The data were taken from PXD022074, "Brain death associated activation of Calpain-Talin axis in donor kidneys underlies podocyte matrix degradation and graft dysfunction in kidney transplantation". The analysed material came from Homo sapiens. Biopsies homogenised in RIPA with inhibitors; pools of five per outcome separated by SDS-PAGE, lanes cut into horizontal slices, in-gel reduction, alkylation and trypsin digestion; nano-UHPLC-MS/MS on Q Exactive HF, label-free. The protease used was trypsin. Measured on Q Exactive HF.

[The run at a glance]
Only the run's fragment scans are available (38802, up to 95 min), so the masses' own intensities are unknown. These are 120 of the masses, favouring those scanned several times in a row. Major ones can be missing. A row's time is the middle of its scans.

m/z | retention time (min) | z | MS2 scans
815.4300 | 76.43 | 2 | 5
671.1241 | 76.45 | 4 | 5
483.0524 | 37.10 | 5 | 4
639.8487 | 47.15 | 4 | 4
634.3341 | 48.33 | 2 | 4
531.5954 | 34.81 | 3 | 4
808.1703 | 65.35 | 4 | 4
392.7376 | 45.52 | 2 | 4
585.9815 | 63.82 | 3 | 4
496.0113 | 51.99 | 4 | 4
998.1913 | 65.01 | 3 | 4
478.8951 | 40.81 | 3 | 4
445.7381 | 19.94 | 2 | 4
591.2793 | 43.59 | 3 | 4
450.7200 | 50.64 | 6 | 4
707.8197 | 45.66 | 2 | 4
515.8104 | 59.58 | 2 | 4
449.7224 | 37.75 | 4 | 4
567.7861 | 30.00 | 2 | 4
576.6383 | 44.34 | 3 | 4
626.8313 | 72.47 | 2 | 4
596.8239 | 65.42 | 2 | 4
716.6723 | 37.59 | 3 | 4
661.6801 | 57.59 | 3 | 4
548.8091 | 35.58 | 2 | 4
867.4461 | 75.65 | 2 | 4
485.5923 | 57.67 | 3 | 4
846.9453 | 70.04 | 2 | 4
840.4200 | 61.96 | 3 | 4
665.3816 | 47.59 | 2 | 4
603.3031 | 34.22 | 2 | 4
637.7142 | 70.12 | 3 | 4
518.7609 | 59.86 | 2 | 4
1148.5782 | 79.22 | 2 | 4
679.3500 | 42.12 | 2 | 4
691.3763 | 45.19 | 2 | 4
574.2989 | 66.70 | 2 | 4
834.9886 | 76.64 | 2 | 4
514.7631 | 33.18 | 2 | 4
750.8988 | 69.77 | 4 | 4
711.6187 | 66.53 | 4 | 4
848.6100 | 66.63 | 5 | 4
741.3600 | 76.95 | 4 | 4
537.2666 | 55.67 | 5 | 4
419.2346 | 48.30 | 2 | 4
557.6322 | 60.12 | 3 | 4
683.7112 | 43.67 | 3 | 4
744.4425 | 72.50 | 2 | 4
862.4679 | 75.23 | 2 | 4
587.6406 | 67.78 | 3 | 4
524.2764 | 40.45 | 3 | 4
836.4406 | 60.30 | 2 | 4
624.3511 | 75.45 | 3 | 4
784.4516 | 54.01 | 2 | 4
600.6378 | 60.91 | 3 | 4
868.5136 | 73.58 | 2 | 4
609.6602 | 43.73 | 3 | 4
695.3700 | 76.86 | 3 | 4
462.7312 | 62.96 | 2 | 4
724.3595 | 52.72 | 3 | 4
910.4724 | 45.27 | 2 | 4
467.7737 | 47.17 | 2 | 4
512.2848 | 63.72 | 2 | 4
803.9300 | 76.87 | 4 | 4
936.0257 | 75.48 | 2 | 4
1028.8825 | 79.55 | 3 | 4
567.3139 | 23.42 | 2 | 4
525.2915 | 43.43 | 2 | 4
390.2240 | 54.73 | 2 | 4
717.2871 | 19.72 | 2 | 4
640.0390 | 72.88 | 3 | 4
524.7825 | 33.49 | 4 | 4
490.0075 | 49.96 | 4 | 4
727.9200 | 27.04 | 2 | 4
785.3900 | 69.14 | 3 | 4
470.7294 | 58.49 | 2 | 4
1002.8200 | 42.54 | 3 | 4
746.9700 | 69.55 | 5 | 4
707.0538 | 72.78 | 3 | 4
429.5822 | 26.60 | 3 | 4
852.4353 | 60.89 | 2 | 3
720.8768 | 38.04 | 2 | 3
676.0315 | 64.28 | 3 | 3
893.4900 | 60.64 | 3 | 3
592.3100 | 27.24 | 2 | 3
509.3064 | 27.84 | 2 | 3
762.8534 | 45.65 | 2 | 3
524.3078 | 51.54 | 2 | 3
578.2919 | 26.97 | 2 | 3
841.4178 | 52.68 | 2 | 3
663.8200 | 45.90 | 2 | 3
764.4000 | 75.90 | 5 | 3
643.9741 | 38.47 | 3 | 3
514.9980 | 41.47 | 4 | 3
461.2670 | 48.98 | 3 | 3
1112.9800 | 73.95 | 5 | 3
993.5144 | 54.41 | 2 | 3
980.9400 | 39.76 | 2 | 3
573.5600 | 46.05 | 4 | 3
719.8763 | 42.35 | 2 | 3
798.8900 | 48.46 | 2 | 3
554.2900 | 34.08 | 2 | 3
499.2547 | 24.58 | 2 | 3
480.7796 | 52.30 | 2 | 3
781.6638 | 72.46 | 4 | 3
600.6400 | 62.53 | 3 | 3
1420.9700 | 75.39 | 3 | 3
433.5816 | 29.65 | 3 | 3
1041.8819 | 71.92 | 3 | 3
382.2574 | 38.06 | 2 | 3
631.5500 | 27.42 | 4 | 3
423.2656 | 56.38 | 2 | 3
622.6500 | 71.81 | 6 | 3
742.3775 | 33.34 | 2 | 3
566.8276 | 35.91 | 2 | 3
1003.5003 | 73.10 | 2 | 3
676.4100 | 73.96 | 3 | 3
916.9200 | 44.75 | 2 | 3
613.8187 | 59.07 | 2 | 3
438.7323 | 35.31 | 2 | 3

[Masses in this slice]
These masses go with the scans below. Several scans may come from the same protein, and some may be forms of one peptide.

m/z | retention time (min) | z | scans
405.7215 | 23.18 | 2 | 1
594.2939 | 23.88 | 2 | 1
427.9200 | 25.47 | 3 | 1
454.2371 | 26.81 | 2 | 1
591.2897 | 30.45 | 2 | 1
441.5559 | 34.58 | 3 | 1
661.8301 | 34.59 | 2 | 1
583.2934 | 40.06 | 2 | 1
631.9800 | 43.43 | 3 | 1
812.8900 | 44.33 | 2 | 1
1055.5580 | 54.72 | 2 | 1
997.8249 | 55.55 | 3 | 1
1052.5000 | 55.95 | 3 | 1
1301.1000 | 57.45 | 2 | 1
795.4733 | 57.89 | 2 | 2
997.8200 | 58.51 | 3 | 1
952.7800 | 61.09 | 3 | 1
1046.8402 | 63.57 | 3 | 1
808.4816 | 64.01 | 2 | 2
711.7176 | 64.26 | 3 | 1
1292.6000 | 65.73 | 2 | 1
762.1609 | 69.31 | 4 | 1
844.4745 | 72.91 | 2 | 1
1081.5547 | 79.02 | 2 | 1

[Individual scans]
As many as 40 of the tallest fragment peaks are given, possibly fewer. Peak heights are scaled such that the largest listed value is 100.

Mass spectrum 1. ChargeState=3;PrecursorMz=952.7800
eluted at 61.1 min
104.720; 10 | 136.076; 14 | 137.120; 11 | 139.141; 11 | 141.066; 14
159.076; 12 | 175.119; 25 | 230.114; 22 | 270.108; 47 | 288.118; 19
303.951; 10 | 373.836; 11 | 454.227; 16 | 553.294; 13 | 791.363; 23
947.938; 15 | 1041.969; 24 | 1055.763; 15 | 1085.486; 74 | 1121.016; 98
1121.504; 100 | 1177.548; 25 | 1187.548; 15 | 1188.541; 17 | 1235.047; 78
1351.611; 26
Peak annotations:
mz,ion
175.12,y1 +R
791.36,y13^2
947.94,y16^2 +AIE
1041.97,y18^2 +GM
1085.49,y19^2 +S
1121.02,y20^2 +A
1177.55,y21^2 +I
1235.05,y22^2 +D
159.08,b2 +GT
288.12,b3 +E
141.07,b2-H2O
270.11,b3-H2O
136.08,immonium Y
Rank 1: GTEVDIASGMAIEGMC(+57.02)YAQNIPTRDR with an M+1 precursor - 90%

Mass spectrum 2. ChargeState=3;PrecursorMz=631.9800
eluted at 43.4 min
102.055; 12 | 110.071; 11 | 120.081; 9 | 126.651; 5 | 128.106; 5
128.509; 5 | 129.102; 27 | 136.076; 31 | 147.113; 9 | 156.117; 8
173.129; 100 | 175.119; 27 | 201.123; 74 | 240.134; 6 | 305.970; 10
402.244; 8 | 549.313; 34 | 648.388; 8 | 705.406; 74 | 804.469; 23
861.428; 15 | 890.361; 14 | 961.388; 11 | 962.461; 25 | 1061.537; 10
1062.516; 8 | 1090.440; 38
Peak annotations:
mz,ion
175.12,y1 +R
402.24,y3 +VQ
549.31,y4 +F
648.39,y5 +V
705.41,y6 +G
804.47,y7 +V
890.36,b7
961.39,b8 +A
1090.44,b9 +E
102.06,a1
120.08,immonium F
Rank 1: EREQMSEAEVGVFVQR - 90%

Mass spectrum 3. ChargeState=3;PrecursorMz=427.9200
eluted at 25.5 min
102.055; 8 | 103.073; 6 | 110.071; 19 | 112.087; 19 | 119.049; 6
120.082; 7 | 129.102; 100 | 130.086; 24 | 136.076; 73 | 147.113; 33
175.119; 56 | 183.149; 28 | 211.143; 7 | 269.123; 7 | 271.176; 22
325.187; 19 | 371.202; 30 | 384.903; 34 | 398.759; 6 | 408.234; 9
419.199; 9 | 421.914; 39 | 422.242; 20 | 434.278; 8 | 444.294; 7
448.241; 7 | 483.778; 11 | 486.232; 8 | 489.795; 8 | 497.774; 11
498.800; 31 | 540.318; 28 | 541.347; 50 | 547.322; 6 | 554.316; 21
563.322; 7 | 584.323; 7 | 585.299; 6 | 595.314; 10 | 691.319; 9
Peak annotations:
mz,ion
175.12,y1 +R
444.29,y4 +GVL
541.35,y5 +P
271.18,y5^2
398.76,y7^2 +VR
434.28,y8^2 +A
498.80,y9^2 +E
384.90,y10^3 +R
486.23,b4
585.30,b5 +V
371.20,b6^2 +R
448.24,b8^2 +PG
497.77,b9^2 +V
554.32,b10^2 +L
489.80,y9-H2O^2
269.12,b2-NH3
102.06,a1
421.91,p-H2O^3
422.24,p-NH3^3
112.09,immonium R-NH3
Rank 1: EREAVRPGVLR - 99%

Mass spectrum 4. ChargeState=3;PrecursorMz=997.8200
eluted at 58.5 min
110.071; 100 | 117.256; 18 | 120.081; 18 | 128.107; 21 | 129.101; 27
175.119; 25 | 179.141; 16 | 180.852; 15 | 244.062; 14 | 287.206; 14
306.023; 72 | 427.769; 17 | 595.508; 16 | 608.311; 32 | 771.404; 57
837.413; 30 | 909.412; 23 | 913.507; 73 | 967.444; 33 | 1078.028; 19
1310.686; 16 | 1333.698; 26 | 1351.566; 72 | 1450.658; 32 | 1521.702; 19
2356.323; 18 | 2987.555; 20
Peak annotations:
mz,ion
175.12,y1 +R
608.31,y5
909.41,y8 +EGD
1351.57,y12
1450.66,y13 +V
1521.70,y14 +A
1078.03,y20^2
837.41,b8
1333.70,b13
771.40,b15^2 +HA
128.11,a1
110.07,immonium H
Rank 1: (+42.01)-LSGTEAHVLGLVNHAVAQNEEGDAAYQR - 30%

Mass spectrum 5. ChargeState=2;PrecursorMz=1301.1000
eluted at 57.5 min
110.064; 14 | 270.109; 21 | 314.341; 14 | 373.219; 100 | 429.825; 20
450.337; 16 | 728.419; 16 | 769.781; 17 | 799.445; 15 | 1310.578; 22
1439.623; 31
Peak annotations:
mz,ion
373.22,y3 +PTR
728.42,y6 +QNI
799.45,y7 +A
1310.58,y11
1439.62,y12 +E
270.11,b3-H2O
Rank 1: GTEVDIASGM(+15.99)AIEGMC(+57.02)YAQNIPTR with an M+1 precursor - 60%

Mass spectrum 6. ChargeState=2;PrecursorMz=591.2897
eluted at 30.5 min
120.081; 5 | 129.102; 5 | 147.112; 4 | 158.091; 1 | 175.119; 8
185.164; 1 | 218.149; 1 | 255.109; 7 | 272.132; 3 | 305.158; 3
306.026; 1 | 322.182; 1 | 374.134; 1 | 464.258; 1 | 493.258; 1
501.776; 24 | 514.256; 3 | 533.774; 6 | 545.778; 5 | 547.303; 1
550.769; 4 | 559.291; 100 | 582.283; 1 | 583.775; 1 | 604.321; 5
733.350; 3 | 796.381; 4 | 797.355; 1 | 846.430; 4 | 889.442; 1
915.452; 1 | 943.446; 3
Peak annotations:
mz,ion
175.12,y1 +R
322.18,y2 +F
464.26,y4 +AA
797.36,y7 +EGM(+15.99)
533.77,y9^2 +RL
272.13,b2 +DR
514.26,b4 +LE
158.09,y1-NH3
305.16,y2-NH3
501.78,y9-CH4SO^2
255.11,b2-NH3
559.29,p-CH4SO^2
582.28,p-H2O^2
120.08,immonium F
Rank 1: DRLEGM(+15.99)AAFR - 99%

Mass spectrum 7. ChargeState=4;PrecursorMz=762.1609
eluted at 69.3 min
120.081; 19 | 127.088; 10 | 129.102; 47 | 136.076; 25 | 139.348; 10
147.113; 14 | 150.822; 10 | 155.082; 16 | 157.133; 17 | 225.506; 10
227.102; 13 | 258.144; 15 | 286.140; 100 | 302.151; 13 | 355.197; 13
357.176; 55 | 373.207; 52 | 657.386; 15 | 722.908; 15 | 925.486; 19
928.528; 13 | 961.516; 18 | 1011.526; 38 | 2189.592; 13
Peak annotations:
mz,ion
147.11,y1 +K
373.21,y3 +PE
657.39,y6 +VGK
928.53,y9 +ATV
722.91,y14^2
1011.53,y19^2
286.14,b3 +DGL
357.18,b4 +A
925.49,b10
129.10,y1-H2O
355.20,y3-H2O
258.14,a3
127.09,internal GP-CO
155.08,internal GP
227.10,internal PE
302.15,internal GPF
120.08,immonium F
136.08,immonium Y
Rank 1: DGLALGPGPFVTALEYATDTKATVVGKPEK - 90%

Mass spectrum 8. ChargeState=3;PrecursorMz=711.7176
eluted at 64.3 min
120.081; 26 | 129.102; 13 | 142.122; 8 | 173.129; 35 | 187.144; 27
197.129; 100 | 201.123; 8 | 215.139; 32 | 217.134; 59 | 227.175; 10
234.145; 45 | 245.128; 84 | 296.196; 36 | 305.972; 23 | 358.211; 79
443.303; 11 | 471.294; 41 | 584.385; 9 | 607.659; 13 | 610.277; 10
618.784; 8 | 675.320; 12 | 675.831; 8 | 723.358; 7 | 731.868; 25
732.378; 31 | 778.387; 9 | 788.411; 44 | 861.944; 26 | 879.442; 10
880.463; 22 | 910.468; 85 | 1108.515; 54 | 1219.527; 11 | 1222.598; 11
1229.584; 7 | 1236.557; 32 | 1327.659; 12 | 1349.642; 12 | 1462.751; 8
Peak annotations:
mz,ion
234.15,y2 +SK
778.39,y6
1236.56,y11
618.78,y11^2
1349.64,y12 +L
675.32,y12^2
731.87,y13^2 +L
788.41,y14^2 +L
861.94,y15^2 +F
910.47,y16^2 +P
215.14,b2 +LT
129.10,y1-H2O
1219.53,y11-NH3
610.28,y11-NH3^2
723.36,y13-NH3^2
197.13,b2-H2O
296.20,b3-H2O
187.14,a2
173.13,internal TV-CO
201.12,internal TV
217.13,internal PF-CO
227.18,internal LL
245.13,internal PF
358.21,internal PFL
471.29,internal PFLL
120.08,immonium F
Rank 1: LTVPFLLLQGSADRLC(+57.02)DSK - 99%

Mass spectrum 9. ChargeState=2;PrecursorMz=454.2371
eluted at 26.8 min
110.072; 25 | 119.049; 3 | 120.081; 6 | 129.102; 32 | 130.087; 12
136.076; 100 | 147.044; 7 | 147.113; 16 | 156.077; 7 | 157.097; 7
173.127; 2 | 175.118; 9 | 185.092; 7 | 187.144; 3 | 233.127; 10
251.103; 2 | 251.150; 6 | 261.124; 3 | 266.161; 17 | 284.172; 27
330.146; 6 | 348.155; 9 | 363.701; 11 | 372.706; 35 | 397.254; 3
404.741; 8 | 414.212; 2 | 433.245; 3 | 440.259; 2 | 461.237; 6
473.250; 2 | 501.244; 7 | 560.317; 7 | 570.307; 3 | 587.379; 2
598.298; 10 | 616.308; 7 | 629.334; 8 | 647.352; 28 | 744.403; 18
Peak annotations:
mz,ion
147.11,y1 +K
284.17,y2 +H
397.25,y3 +I
560.32,y4 +Y
647.35,y5 +S
744.40,y6 +P
372.71,y6^2
261.12,b2 +YP
348.16,b3 +S
129.10,y1-H2O
130.09,y1-NH3
266.16,y2-H2O
363.70,y6-H2O^2
330.15,b3-H2O
233.13,a2
157.10,internal PS-CO
185.09,internal PS
251.10,internal SY
251.15,internal IH
414.21,internal YIH
461.24,internal PSYI
501.24,internal SYIH
598.30,internal PSYIH
110.07,immonium H
136.08,immonium Y
Rank 1: YPSYIHK - 99%

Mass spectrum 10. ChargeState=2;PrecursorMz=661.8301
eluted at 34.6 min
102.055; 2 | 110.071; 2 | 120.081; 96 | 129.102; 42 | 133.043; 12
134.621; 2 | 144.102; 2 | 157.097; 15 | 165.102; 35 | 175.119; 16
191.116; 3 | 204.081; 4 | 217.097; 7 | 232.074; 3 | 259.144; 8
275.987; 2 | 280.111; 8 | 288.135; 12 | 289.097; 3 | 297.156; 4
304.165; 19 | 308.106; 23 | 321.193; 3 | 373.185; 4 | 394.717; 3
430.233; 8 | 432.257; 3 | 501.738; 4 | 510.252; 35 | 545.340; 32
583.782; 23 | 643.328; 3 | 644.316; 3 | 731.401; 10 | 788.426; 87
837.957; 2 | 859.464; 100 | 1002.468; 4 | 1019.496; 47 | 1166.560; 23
Peak annotations:
mz,ion
175.12,y1 +R
432.26,y3 +KE
545.34,y4 +L
731.40,y6 +AD
788.43,y7 +G
394.72,y7^2
859.46,y8 +A
430.23,y8^2
1166.56,y10 +FC(+57.02)
583.78,y10^2
157.10,b2 +GV
304.17,b3 +F
1019.50,b10
510.25,b10^2
1002.47,b10-NH3
501.74,b10-NH3^2
129.10,a2
204.08,internal C(+57.02)A-CO
232.07,internal C(+57.02)A
280.11,internal FC(+57.02)-CO
289.10,internal C(+57.02)AG
308.11,internal FC(+57.02)
102.06,immonium E
120.08,immonium F
133.04,immonium C(cam)
Rank 1: GVFC(+57.02)AGADLKER - 99%

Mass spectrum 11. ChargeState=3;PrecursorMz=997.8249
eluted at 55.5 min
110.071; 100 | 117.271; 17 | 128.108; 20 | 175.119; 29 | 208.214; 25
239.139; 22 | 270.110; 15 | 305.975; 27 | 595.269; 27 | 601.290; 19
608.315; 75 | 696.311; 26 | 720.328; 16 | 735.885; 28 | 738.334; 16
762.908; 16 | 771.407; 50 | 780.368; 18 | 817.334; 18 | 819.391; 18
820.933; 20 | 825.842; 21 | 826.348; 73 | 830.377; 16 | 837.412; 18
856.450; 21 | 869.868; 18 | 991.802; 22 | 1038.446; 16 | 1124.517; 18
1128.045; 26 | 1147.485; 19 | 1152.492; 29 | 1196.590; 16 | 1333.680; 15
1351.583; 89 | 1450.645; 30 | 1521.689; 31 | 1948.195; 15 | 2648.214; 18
Peak annotations:
mz,ion
175.12,y1 +R
608.32,y5
780.37,y7 +GD
1038.45,y9 +EE
1152.49,y10 +N
1351.58,y12 +AQ
1450.65,y13 +V
1521.69,y14 +A
601.29,b6
738.33,b7 +H
837.41,b8 +V
735.89,b14^2
771.41,b15^2 +A
820.93,b16^2 +V
856.45,b17^2 +A
720.33,b7-H2O
819.39,b8-H2O
762.91,b15-NH3^2
128.11,a1
991.80,p-H2O^3
110.07,immonium H
Rank 1: (+42.01)-LSGTEAHVLGLVNHAVAQNEEGDAAYQR - 35%

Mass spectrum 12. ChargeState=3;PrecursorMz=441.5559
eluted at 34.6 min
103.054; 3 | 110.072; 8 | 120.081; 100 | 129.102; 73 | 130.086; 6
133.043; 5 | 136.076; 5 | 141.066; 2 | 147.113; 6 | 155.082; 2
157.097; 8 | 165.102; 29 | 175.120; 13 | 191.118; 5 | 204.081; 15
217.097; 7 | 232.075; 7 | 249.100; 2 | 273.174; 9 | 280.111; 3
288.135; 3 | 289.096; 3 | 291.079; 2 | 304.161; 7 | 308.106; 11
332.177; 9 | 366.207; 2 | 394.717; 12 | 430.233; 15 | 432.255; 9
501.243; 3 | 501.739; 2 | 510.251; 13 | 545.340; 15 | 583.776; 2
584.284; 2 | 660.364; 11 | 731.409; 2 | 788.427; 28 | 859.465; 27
The same neutral mass as scan 10, in a different charge state and at about the same time. Recurring here: that scan's y3, y4, y6, y7, y7^2, y8, y8^2 and y10^2.
Peak annotations:
mz,ion
175.12,y1 +R
432.26,y3 +KE
545.34,y4 +L
273.17,y4^2
660.36,y5 +D
731.41,y6 +A
366.21,y6^2
788.43,y7 +G
394.72,y7^2
859.47,y8 +A
430.23,y8^2
583.78,y10^2 +FC(+57.02)
157.10,b2 +GV
304.16,b3 +F
510.25,b10^2
501.24,b10-H2O^2
501.74,b10-NH3^2
129.10,a2
204.08,internal C(+57.02)A-CO
232.08,internal C(+57.02)A
280.11,internal FC(+57.02)-CO
289.10,internal C(+57.02)AG
308.11,internal FC(+57.02)
120.08,immonium F
133.04,immonium C(cam)
Rank 1: GVFC(+57.02)AGADLKER - 99%

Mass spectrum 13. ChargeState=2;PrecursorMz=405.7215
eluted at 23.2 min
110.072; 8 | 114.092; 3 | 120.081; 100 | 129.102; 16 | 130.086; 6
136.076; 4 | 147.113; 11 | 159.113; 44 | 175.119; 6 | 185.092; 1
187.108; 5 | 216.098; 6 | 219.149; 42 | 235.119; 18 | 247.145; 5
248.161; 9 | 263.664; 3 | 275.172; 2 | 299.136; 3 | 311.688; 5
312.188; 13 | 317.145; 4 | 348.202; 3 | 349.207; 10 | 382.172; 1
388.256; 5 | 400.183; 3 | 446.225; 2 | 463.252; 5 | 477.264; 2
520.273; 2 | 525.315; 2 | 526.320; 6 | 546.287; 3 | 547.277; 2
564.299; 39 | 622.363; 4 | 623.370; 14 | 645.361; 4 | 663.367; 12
Peak annotations:
mz,ion
147.11,y1 +K
248.16,y2 +T
349.21,y3 +T
463.25,y4 +N
564.30,y5 +T
663.37,y6 +V
247.15,b2 +FV
129.10,y1-H2O
130.09,y1-NH3
446.23,y4-NH3
546.29,y5-H2O
547.28,y5-NH3
645.36,y6-H2O
219.15,a2
216.10,internal TN
299.14,internal TNT-H2O
317.15,internal TNT
120.08,immonium F
Rank 1: FVTNTTK - 99%

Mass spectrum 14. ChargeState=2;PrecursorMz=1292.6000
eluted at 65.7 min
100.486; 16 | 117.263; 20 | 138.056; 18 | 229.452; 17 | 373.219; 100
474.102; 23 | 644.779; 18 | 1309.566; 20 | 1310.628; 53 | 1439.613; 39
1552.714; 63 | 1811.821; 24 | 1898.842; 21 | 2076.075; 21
Peak annotations:
mz,ion
373.22,y3 +PTR
1439.61,y12
1552.71,y13 +I
1811.82,y16 +GMA
1898.84,y17 +S
Rank 1: GTEVDIASGMAIEGMC(+57.02)YAQNIPTR - 60%

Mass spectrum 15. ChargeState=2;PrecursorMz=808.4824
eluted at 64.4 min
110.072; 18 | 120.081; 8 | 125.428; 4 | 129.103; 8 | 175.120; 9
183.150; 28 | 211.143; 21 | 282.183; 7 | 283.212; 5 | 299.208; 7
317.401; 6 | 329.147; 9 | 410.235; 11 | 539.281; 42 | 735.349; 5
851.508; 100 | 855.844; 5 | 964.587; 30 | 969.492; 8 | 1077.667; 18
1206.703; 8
Peak annotations:
mz,ion
175.12,y1 +R
851.51,y8
964.59,y9 +L
1077.67,y10 +I
1206.70,y11 +E
211.14,b2 +(+26.02)-AL
282.18,b3 +A
410.24,b4 +Q
539.28,b5 +E
183.15,a2
329.15,internal AQE
Rank 1: (+26.02)-ALAQEILPQAPIAVR - 85%

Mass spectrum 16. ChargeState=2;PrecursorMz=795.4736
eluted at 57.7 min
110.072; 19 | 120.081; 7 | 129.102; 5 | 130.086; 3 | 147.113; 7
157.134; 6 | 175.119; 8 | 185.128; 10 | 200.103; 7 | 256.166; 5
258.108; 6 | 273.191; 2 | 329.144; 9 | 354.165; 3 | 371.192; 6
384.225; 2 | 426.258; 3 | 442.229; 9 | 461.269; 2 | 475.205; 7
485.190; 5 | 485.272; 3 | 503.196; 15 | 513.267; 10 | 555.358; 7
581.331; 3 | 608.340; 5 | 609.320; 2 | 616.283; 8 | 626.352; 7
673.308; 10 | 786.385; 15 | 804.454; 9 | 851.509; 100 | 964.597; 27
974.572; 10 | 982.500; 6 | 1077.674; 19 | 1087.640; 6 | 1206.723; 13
Compared with scan 15, the neutral mass is about 26.02 Da lighter. The peaks in common include scan 15's y1, y8, y9, y10 and y11. Moved by the same mass: that scan's b2 to 185.13, b3 to 256.17, b4 to 384.23, b5 to 513.27.
Peak annotations:
mz,ion
175.12,y1 +R
555.36,y5
851.51,y8 +PQA
426.26,y8^2
964.60,y9 +L
1077.67,y10 +I
1206.72,y11 +E
185.13,b2 +AL
256.17,b3 +A
384.23,b4 +Q
513.27,b5 +E
626.35,b6 +I
608.34,b6-H2O
609.32,b6-NH3
157.13,a2
485.27,a5
200.10,internal AQ
258.11,internal QE
329.14,internal AQE
371.19,internal QEI
442.23,internal LAQE
Rank 1: ALAQEILPQAPIAVR - 99%

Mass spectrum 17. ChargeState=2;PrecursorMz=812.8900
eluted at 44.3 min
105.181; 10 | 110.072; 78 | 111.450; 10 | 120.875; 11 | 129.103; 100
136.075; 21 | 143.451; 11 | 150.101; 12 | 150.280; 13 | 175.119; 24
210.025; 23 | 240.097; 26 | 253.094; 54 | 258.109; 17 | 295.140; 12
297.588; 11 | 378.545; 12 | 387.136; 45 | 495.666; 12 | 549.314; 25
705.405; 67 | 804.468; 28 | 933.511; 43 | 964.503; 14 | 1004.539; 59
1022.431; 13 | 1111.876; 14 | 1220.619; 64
Against scan 2, the neutral mass is about 269.15 Da lighter. Shared peaks include that scan's y1, y4, y6 and y7.
Peak annotations:
mz,ion
175.12,y1 +R
549.31,y4 +FVQ
705.41,y6 +GV
804.47,y7 +V
933.51,y8 +E
1004.54,y9 +A
1220.62,y11 +SE
258.11,b2 +EQ
240.10,b2-H2O
387.14,b3-H2O
Rank 1: EQM(+15.99)SEAEVGVFVQR - 90%

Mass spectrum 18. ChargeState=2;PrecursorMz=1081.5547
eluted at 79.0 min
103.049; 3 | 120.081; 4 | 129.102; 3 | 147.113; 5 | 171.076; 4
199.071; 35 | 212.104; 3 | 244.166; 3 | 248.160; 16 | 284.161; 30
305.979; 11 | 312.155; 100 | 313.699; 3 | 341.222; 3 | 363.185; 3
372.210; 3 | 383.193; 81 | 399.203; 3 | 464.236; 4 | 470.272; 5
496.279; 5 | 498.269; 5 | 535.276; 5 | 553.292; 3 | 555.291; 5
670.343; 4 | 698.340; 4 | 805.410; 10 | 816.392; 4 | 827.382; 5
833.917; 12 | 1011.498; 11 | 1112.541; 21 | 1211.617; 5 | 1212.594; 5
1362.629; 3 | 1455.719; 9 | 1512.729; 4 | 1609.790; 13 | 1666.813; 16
Peak annotations:
mz,ion
147.11,y1 +K
248.16,y2 +T
363.19,y3 +D
464.24,y4 +T
535.28,y5 +A
698.34,y6 +Y
827.38,y7 +E
1011.50,y9 +AL
1112.54,y10 +T
1211.62,y11 +V
1455.72,y13 +PF
1512.73,y14 +G
1609.79,y15 +P
805.41,y15^2
1666.81,y16 +G
833.92,y16^2
199.07,b2 +(+26.02)-DG
312.16,b3 +L
383.19,b4 +A
496.28,b5 +L
553.29,b6 +G
129.10,y1-H2O
171.08,a2
284.16,a3
212.10,internal GPG
399.20,internal PGPF
498.27,internal PGPFV
120.08,immonium F
Rank 1: (+26.02)-DGLALGPGPFVTALEYATDTK - 90%

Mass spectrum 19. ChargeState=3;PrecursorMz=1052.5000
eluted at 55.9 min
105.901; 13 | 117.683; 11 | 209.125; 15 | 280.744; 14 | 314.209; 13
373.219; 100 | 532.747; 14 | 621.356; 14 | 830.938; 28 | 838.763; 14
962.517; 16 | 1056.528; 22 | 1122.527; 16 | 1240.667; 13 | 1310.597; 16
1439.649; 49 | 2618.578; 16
Peak annotations:
mz,ion
373.22,y3 +PTR
962.52,y8
1122.53,y9 +C(+57.02)
1310.60,y11 +GM
1439.65,y12 +E
1056.53,b10
1240.67,b12 +IA
Rank 1: VAIDRGTEVDIASGM(+15.99)AIEGMC(+57.02)YAQNIPTR with an M+1 precursor - 90%

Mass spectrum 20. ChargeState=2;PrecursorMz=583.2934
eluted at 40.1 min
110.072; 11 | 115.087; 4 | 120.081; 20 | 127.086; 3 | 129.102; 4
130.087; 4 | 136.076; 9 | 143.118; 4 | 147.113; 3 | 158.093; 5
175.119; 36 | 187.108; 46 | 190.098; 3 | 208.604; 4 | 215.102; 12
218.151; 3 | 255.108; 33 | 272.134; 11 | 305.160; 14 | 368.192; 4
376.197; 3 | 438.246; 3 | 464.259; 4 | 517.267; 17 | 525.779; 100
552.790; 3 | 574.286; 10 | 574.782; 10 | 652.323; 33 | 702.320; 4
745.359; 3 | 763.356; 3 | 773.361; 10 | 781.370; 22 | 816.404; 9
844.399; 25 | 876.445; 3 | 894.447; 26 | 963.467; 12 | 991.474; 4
Relative to scan 6, this peptide measures about 15.99 Da lighter. Shared peaks include that scan's b2, y1 and y4. Moved by the same mass, divided by the ion's charge: scan 6's y7 to 781.37, y9^2 to 525.78.
Peak annotations:
mz,ion
175.12,y1 +R
464.26,y4 +AAF
652.32,y6 +GM
781.37,y7 +E
894.45,y8 +L
525.78,y9^2 +R
272.13,b2 +DR
702.32,b6
773.36,b7 +A
844.40,b8 +A
991.47,b9 +F
158.09,y1-NH3
305.16,y2-NH3
376.20,y3-NH3
763.36,y7-H2O
876.45,y8-H2O
517.27,y9-NH3^2
255.11,b2-NH3
368.19,b3-NH3
816.40,a8
963.47,a9
574.29,p-H2O^2
574.78,p-NH3^2
120.08,immonium F
Rank 1: DRLEGMAAFR - 99%

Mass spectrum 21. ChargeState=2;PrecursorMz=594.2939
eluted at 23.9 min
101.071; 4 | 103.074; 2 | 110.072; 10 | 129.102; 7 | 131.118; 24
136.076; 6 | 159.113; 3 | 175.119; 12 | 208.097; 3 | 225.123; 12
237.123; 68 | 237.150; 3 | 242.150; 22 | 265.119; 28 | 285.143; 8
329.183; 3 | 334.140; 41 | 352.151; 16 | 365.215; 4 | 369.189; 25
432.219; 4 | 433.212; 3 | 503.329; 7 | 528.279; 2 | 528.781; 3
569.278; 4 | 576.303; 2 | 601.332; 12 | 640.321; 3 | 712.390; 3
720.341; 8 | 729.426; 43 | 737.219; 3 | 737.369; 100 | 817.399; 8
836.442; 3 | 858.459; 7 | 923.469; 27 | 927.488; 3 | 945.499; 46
Peak annotations:
mz,ion
175.12,y1 +R
432.22,y3 +QE
569.28,y4 +H
640.32,y5 +A
737.37,y6 +P
369.19,y6^2
836.44,y7 +V
923.47,y8 +S
265.12,b2 +TY
352.15,b3 +S
720.34,y6-NH3
334.14,b3-H2O
433.21,b4-H2O
237.12,a2
101.07,immonium Q
110.07,immonium H
136.08,immonium Y
Rank 1: TYSVPAHQER - 99%
Another precursor seems to contribute: LQSEPESIRK (2+), giving b2 242.15, b3 329.18, y4 503.33, y6 729.43, y8 945.50

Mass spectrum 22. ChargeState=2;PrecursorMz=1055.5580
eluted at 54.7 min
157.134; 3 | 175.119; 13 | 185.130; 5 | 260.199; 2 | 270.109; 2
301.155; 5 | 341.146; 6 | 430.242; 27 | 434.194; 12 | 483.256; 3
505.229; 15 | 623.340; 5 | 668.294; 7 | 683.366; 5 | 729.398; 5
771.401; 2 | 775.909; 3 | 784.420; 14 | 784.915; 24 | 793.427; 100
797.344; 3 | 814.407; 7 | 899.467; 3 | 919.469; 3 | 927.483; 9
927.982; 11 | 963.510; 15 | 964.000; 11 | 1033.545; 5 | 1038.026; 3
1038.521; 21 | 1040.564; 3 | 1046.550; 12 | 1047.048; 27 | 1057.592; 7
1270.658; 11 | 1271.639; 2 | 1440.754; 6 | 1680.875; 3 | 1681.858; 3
Peak annotations:
mz,ion
175.12,y1 +R
430.24,y4 +PSA
1057.59,y9
729.40,y13^2
793.43,y14^2 +Q
899.47,y16^2 +PD
927.98,y17^2 +G
185.13,b2 +AL
1680.88,b16
683.37,y6-NH3
814.41,y7-NH3
927.48,y8-NH3
1040.56,y9-NH3
1270.66,y11-NH3
1440.75,y13-NH3
784.42,y14-H2O^2
784.92,y14-NH3^2
919.47,y17-NH3^2
157.13,a2
1046.55,p-H2O^2
1047.05,p-NH3^2
270.11,internal GPD
341.15,internal PDQ
Rank 1: ALAGPDQGITEILMNRPSAR - 90%

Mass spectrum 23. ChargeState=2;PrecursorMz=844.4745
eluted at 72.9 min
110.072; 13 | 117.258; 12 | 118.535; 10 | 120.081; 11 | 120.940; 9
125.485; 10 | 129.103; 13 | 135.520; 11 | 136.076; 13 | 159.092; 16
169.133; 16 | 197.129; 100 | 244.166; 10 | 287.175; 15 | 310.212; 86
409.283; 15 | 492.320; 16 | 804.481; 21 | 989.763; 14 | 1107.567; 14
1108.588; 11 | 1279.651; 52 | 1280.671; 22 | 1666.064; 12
Peak annotations:
mz,ion
804.48,y8
1107.57,y11 +STD
1279.65,y13 +TA
197.13,b2 +(+26.02)-VA
310.21,b3 +L
409.28,b4 +V
492.32,b5-H2O
169.13,a2
120.08,immonium F
Rank 1: (+26.02)-VALVTASTDGIGFAIAR - 40%

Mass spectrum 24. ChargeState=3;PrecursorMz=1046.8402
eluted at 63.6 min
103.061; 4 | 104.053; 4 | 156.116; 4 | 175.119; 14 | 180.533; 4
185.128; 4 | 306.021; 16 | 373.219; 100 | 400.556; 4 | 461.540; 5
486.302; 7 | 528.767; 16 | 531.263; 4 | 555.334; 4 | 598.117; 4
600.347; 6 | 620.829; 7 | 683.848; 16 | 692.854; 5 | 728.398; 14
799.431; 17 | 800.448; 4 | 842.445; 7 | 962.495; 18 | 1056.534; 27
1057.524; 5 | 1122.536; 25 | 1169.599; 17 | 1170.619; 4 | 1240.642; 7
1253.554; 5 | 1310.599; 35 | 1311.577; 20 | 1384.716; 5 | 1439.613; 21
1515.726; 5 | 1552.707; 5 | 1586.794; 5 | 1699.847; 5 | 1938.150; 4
Peak annotations:
mz,ion
175.12,y1 +R
373.22,y3 +PT
486.30,y4 +I
600.35,y5 +N
728.40,y6 +Q
799.43,y7 +A
962.50,y8 +Y
1122.54,y9 +C(+57.02)
1253.55,y10 +M
1310.60,y11 +G
1439.61,y12 +E
1552.71,y13 +I
555.33,b5
842.45,b8 +GTE
1056.53,b10 +VD
528.77,b10^2
1169.60,b11 +I
1240.64,b12 +A
620.83,b12^2
1384.72,b14 +SG
692.85,b14^2
1515.73,b15 +M
1586.79,b16 +A
1699.85,b17 +I
683.85,b14-H2O^2
185.13,internal AI
104.05,immonium M
Rank 1: VAIDRGTEVDIASGMAIEGMC(+57.02)YAQNIPTR - 99%

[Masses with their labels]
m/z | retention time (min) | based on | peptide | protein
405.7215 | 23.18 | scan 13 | FVTNTTK | HDHD2
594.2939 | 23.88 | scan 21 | TYSVPAHQER | HCCS
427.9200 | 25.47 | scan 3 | EREAVRPGVLR | ADO
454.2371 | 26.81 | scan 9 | YPSYIHK | BPHL
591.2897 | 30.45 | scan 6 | DRLEGM(+15.99)AAFR | ECHDC2
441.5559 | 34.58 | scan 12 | GVFC(+57.02)AGADLKER | ECHDC2
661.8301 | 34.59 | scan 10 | GVFC(+57.02)AGADLKER | ECHDC2
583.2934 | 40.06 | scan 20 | DRLEGMAAFR | ECHDC2
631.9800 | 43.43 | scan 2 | EREQMSEAEVGVFVQR | ECHDC2
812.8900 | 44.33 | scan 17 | EQM(+15.99)SEAEVGVFVQR | ECHDC2
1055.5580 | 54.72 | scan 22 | ALAGPDQGITEILMNRPSAR | ECHDC2
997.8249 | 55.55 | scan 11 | (+42.01)-LSGTEAHVLGLVNHAVAQNEEGDAAYQR (only a guess) | ECHDC2, if the peptide is right
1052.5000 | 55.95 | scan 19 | VAIDRGTEVDIASGM(+15.99)AIEGMC(+57.02)YAQNIPTR with an M+1 precursor | ECHDC2
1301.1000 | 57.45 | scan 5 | GTEVDIASGM(+15.99)AIEGMC(+57.02)YAQNIPTR with an M+1 precursor (uncertain) | ECHDC2, if the peptide is right
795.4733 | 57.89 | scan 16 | ALAQEILPQAPIAVR | ECHDC2
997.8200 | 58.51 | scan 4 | (+42.01)-LSGTEAHVLGLVNHAVAQNEEGDAAYQR (only a guess) | ECHDC2, if the peptide is right
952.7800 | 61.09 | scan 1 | GTEVDIASGMAIEGMC(+57.02)YAQNIPTRDR with an M+1 precursor | ECHDC2
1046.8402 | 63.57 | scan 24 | VAIDRGTEVDIASGMAIEGMC(+57.02)YAQNIPTR | ECHDC2
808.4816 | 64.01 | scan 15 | (+26.02)-ALAQEILPQAPIAVR | ECHDC2
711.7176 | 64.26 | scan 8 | LTVPFLLLQGSADRLC(+57.02)DSK | MGLL
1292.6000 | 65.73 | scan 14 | GTEVDIASGMAIEGMC(+57.02)YAQNIPTR (uncertain) | ECHDC2, if the peptide is right
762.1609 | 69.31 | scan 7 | DGLALGPGPFVTALEYATDTKATVVGKPEK | HDHD2
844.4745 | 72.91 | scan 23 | (+26.02)-VALVTASTDGIGFAIAR (only a guess) | DHRS4 (or a close relative), if the peptide is right
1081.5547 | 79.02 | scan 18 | (+26.02)-DGLALGPGPFVTALEYATDTK | HDHD2

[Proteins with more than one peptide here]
- Scans 1, 2, 6, 10, 12, 15, 16, 17, 19, 20, 22 and 24: 8 peptides of Enoyl-CoA hydratase domain-containing protein 2, mitochondrial (ECHDC2, Q86YB7). These scans cover residues 34-53, 88-113, 226-240 and 244-282 of its 292 residues. Scans 4, 5, 11 and 14 may belong here too.
- Scans 7, 13 and 18: 3 peptides of Haloacid dehalogenase-like hydrolase domain-containing protein 2 (HDHD2, Q9H0R4). These scans cover residues 44-50 and 153-182 of its 259 residues.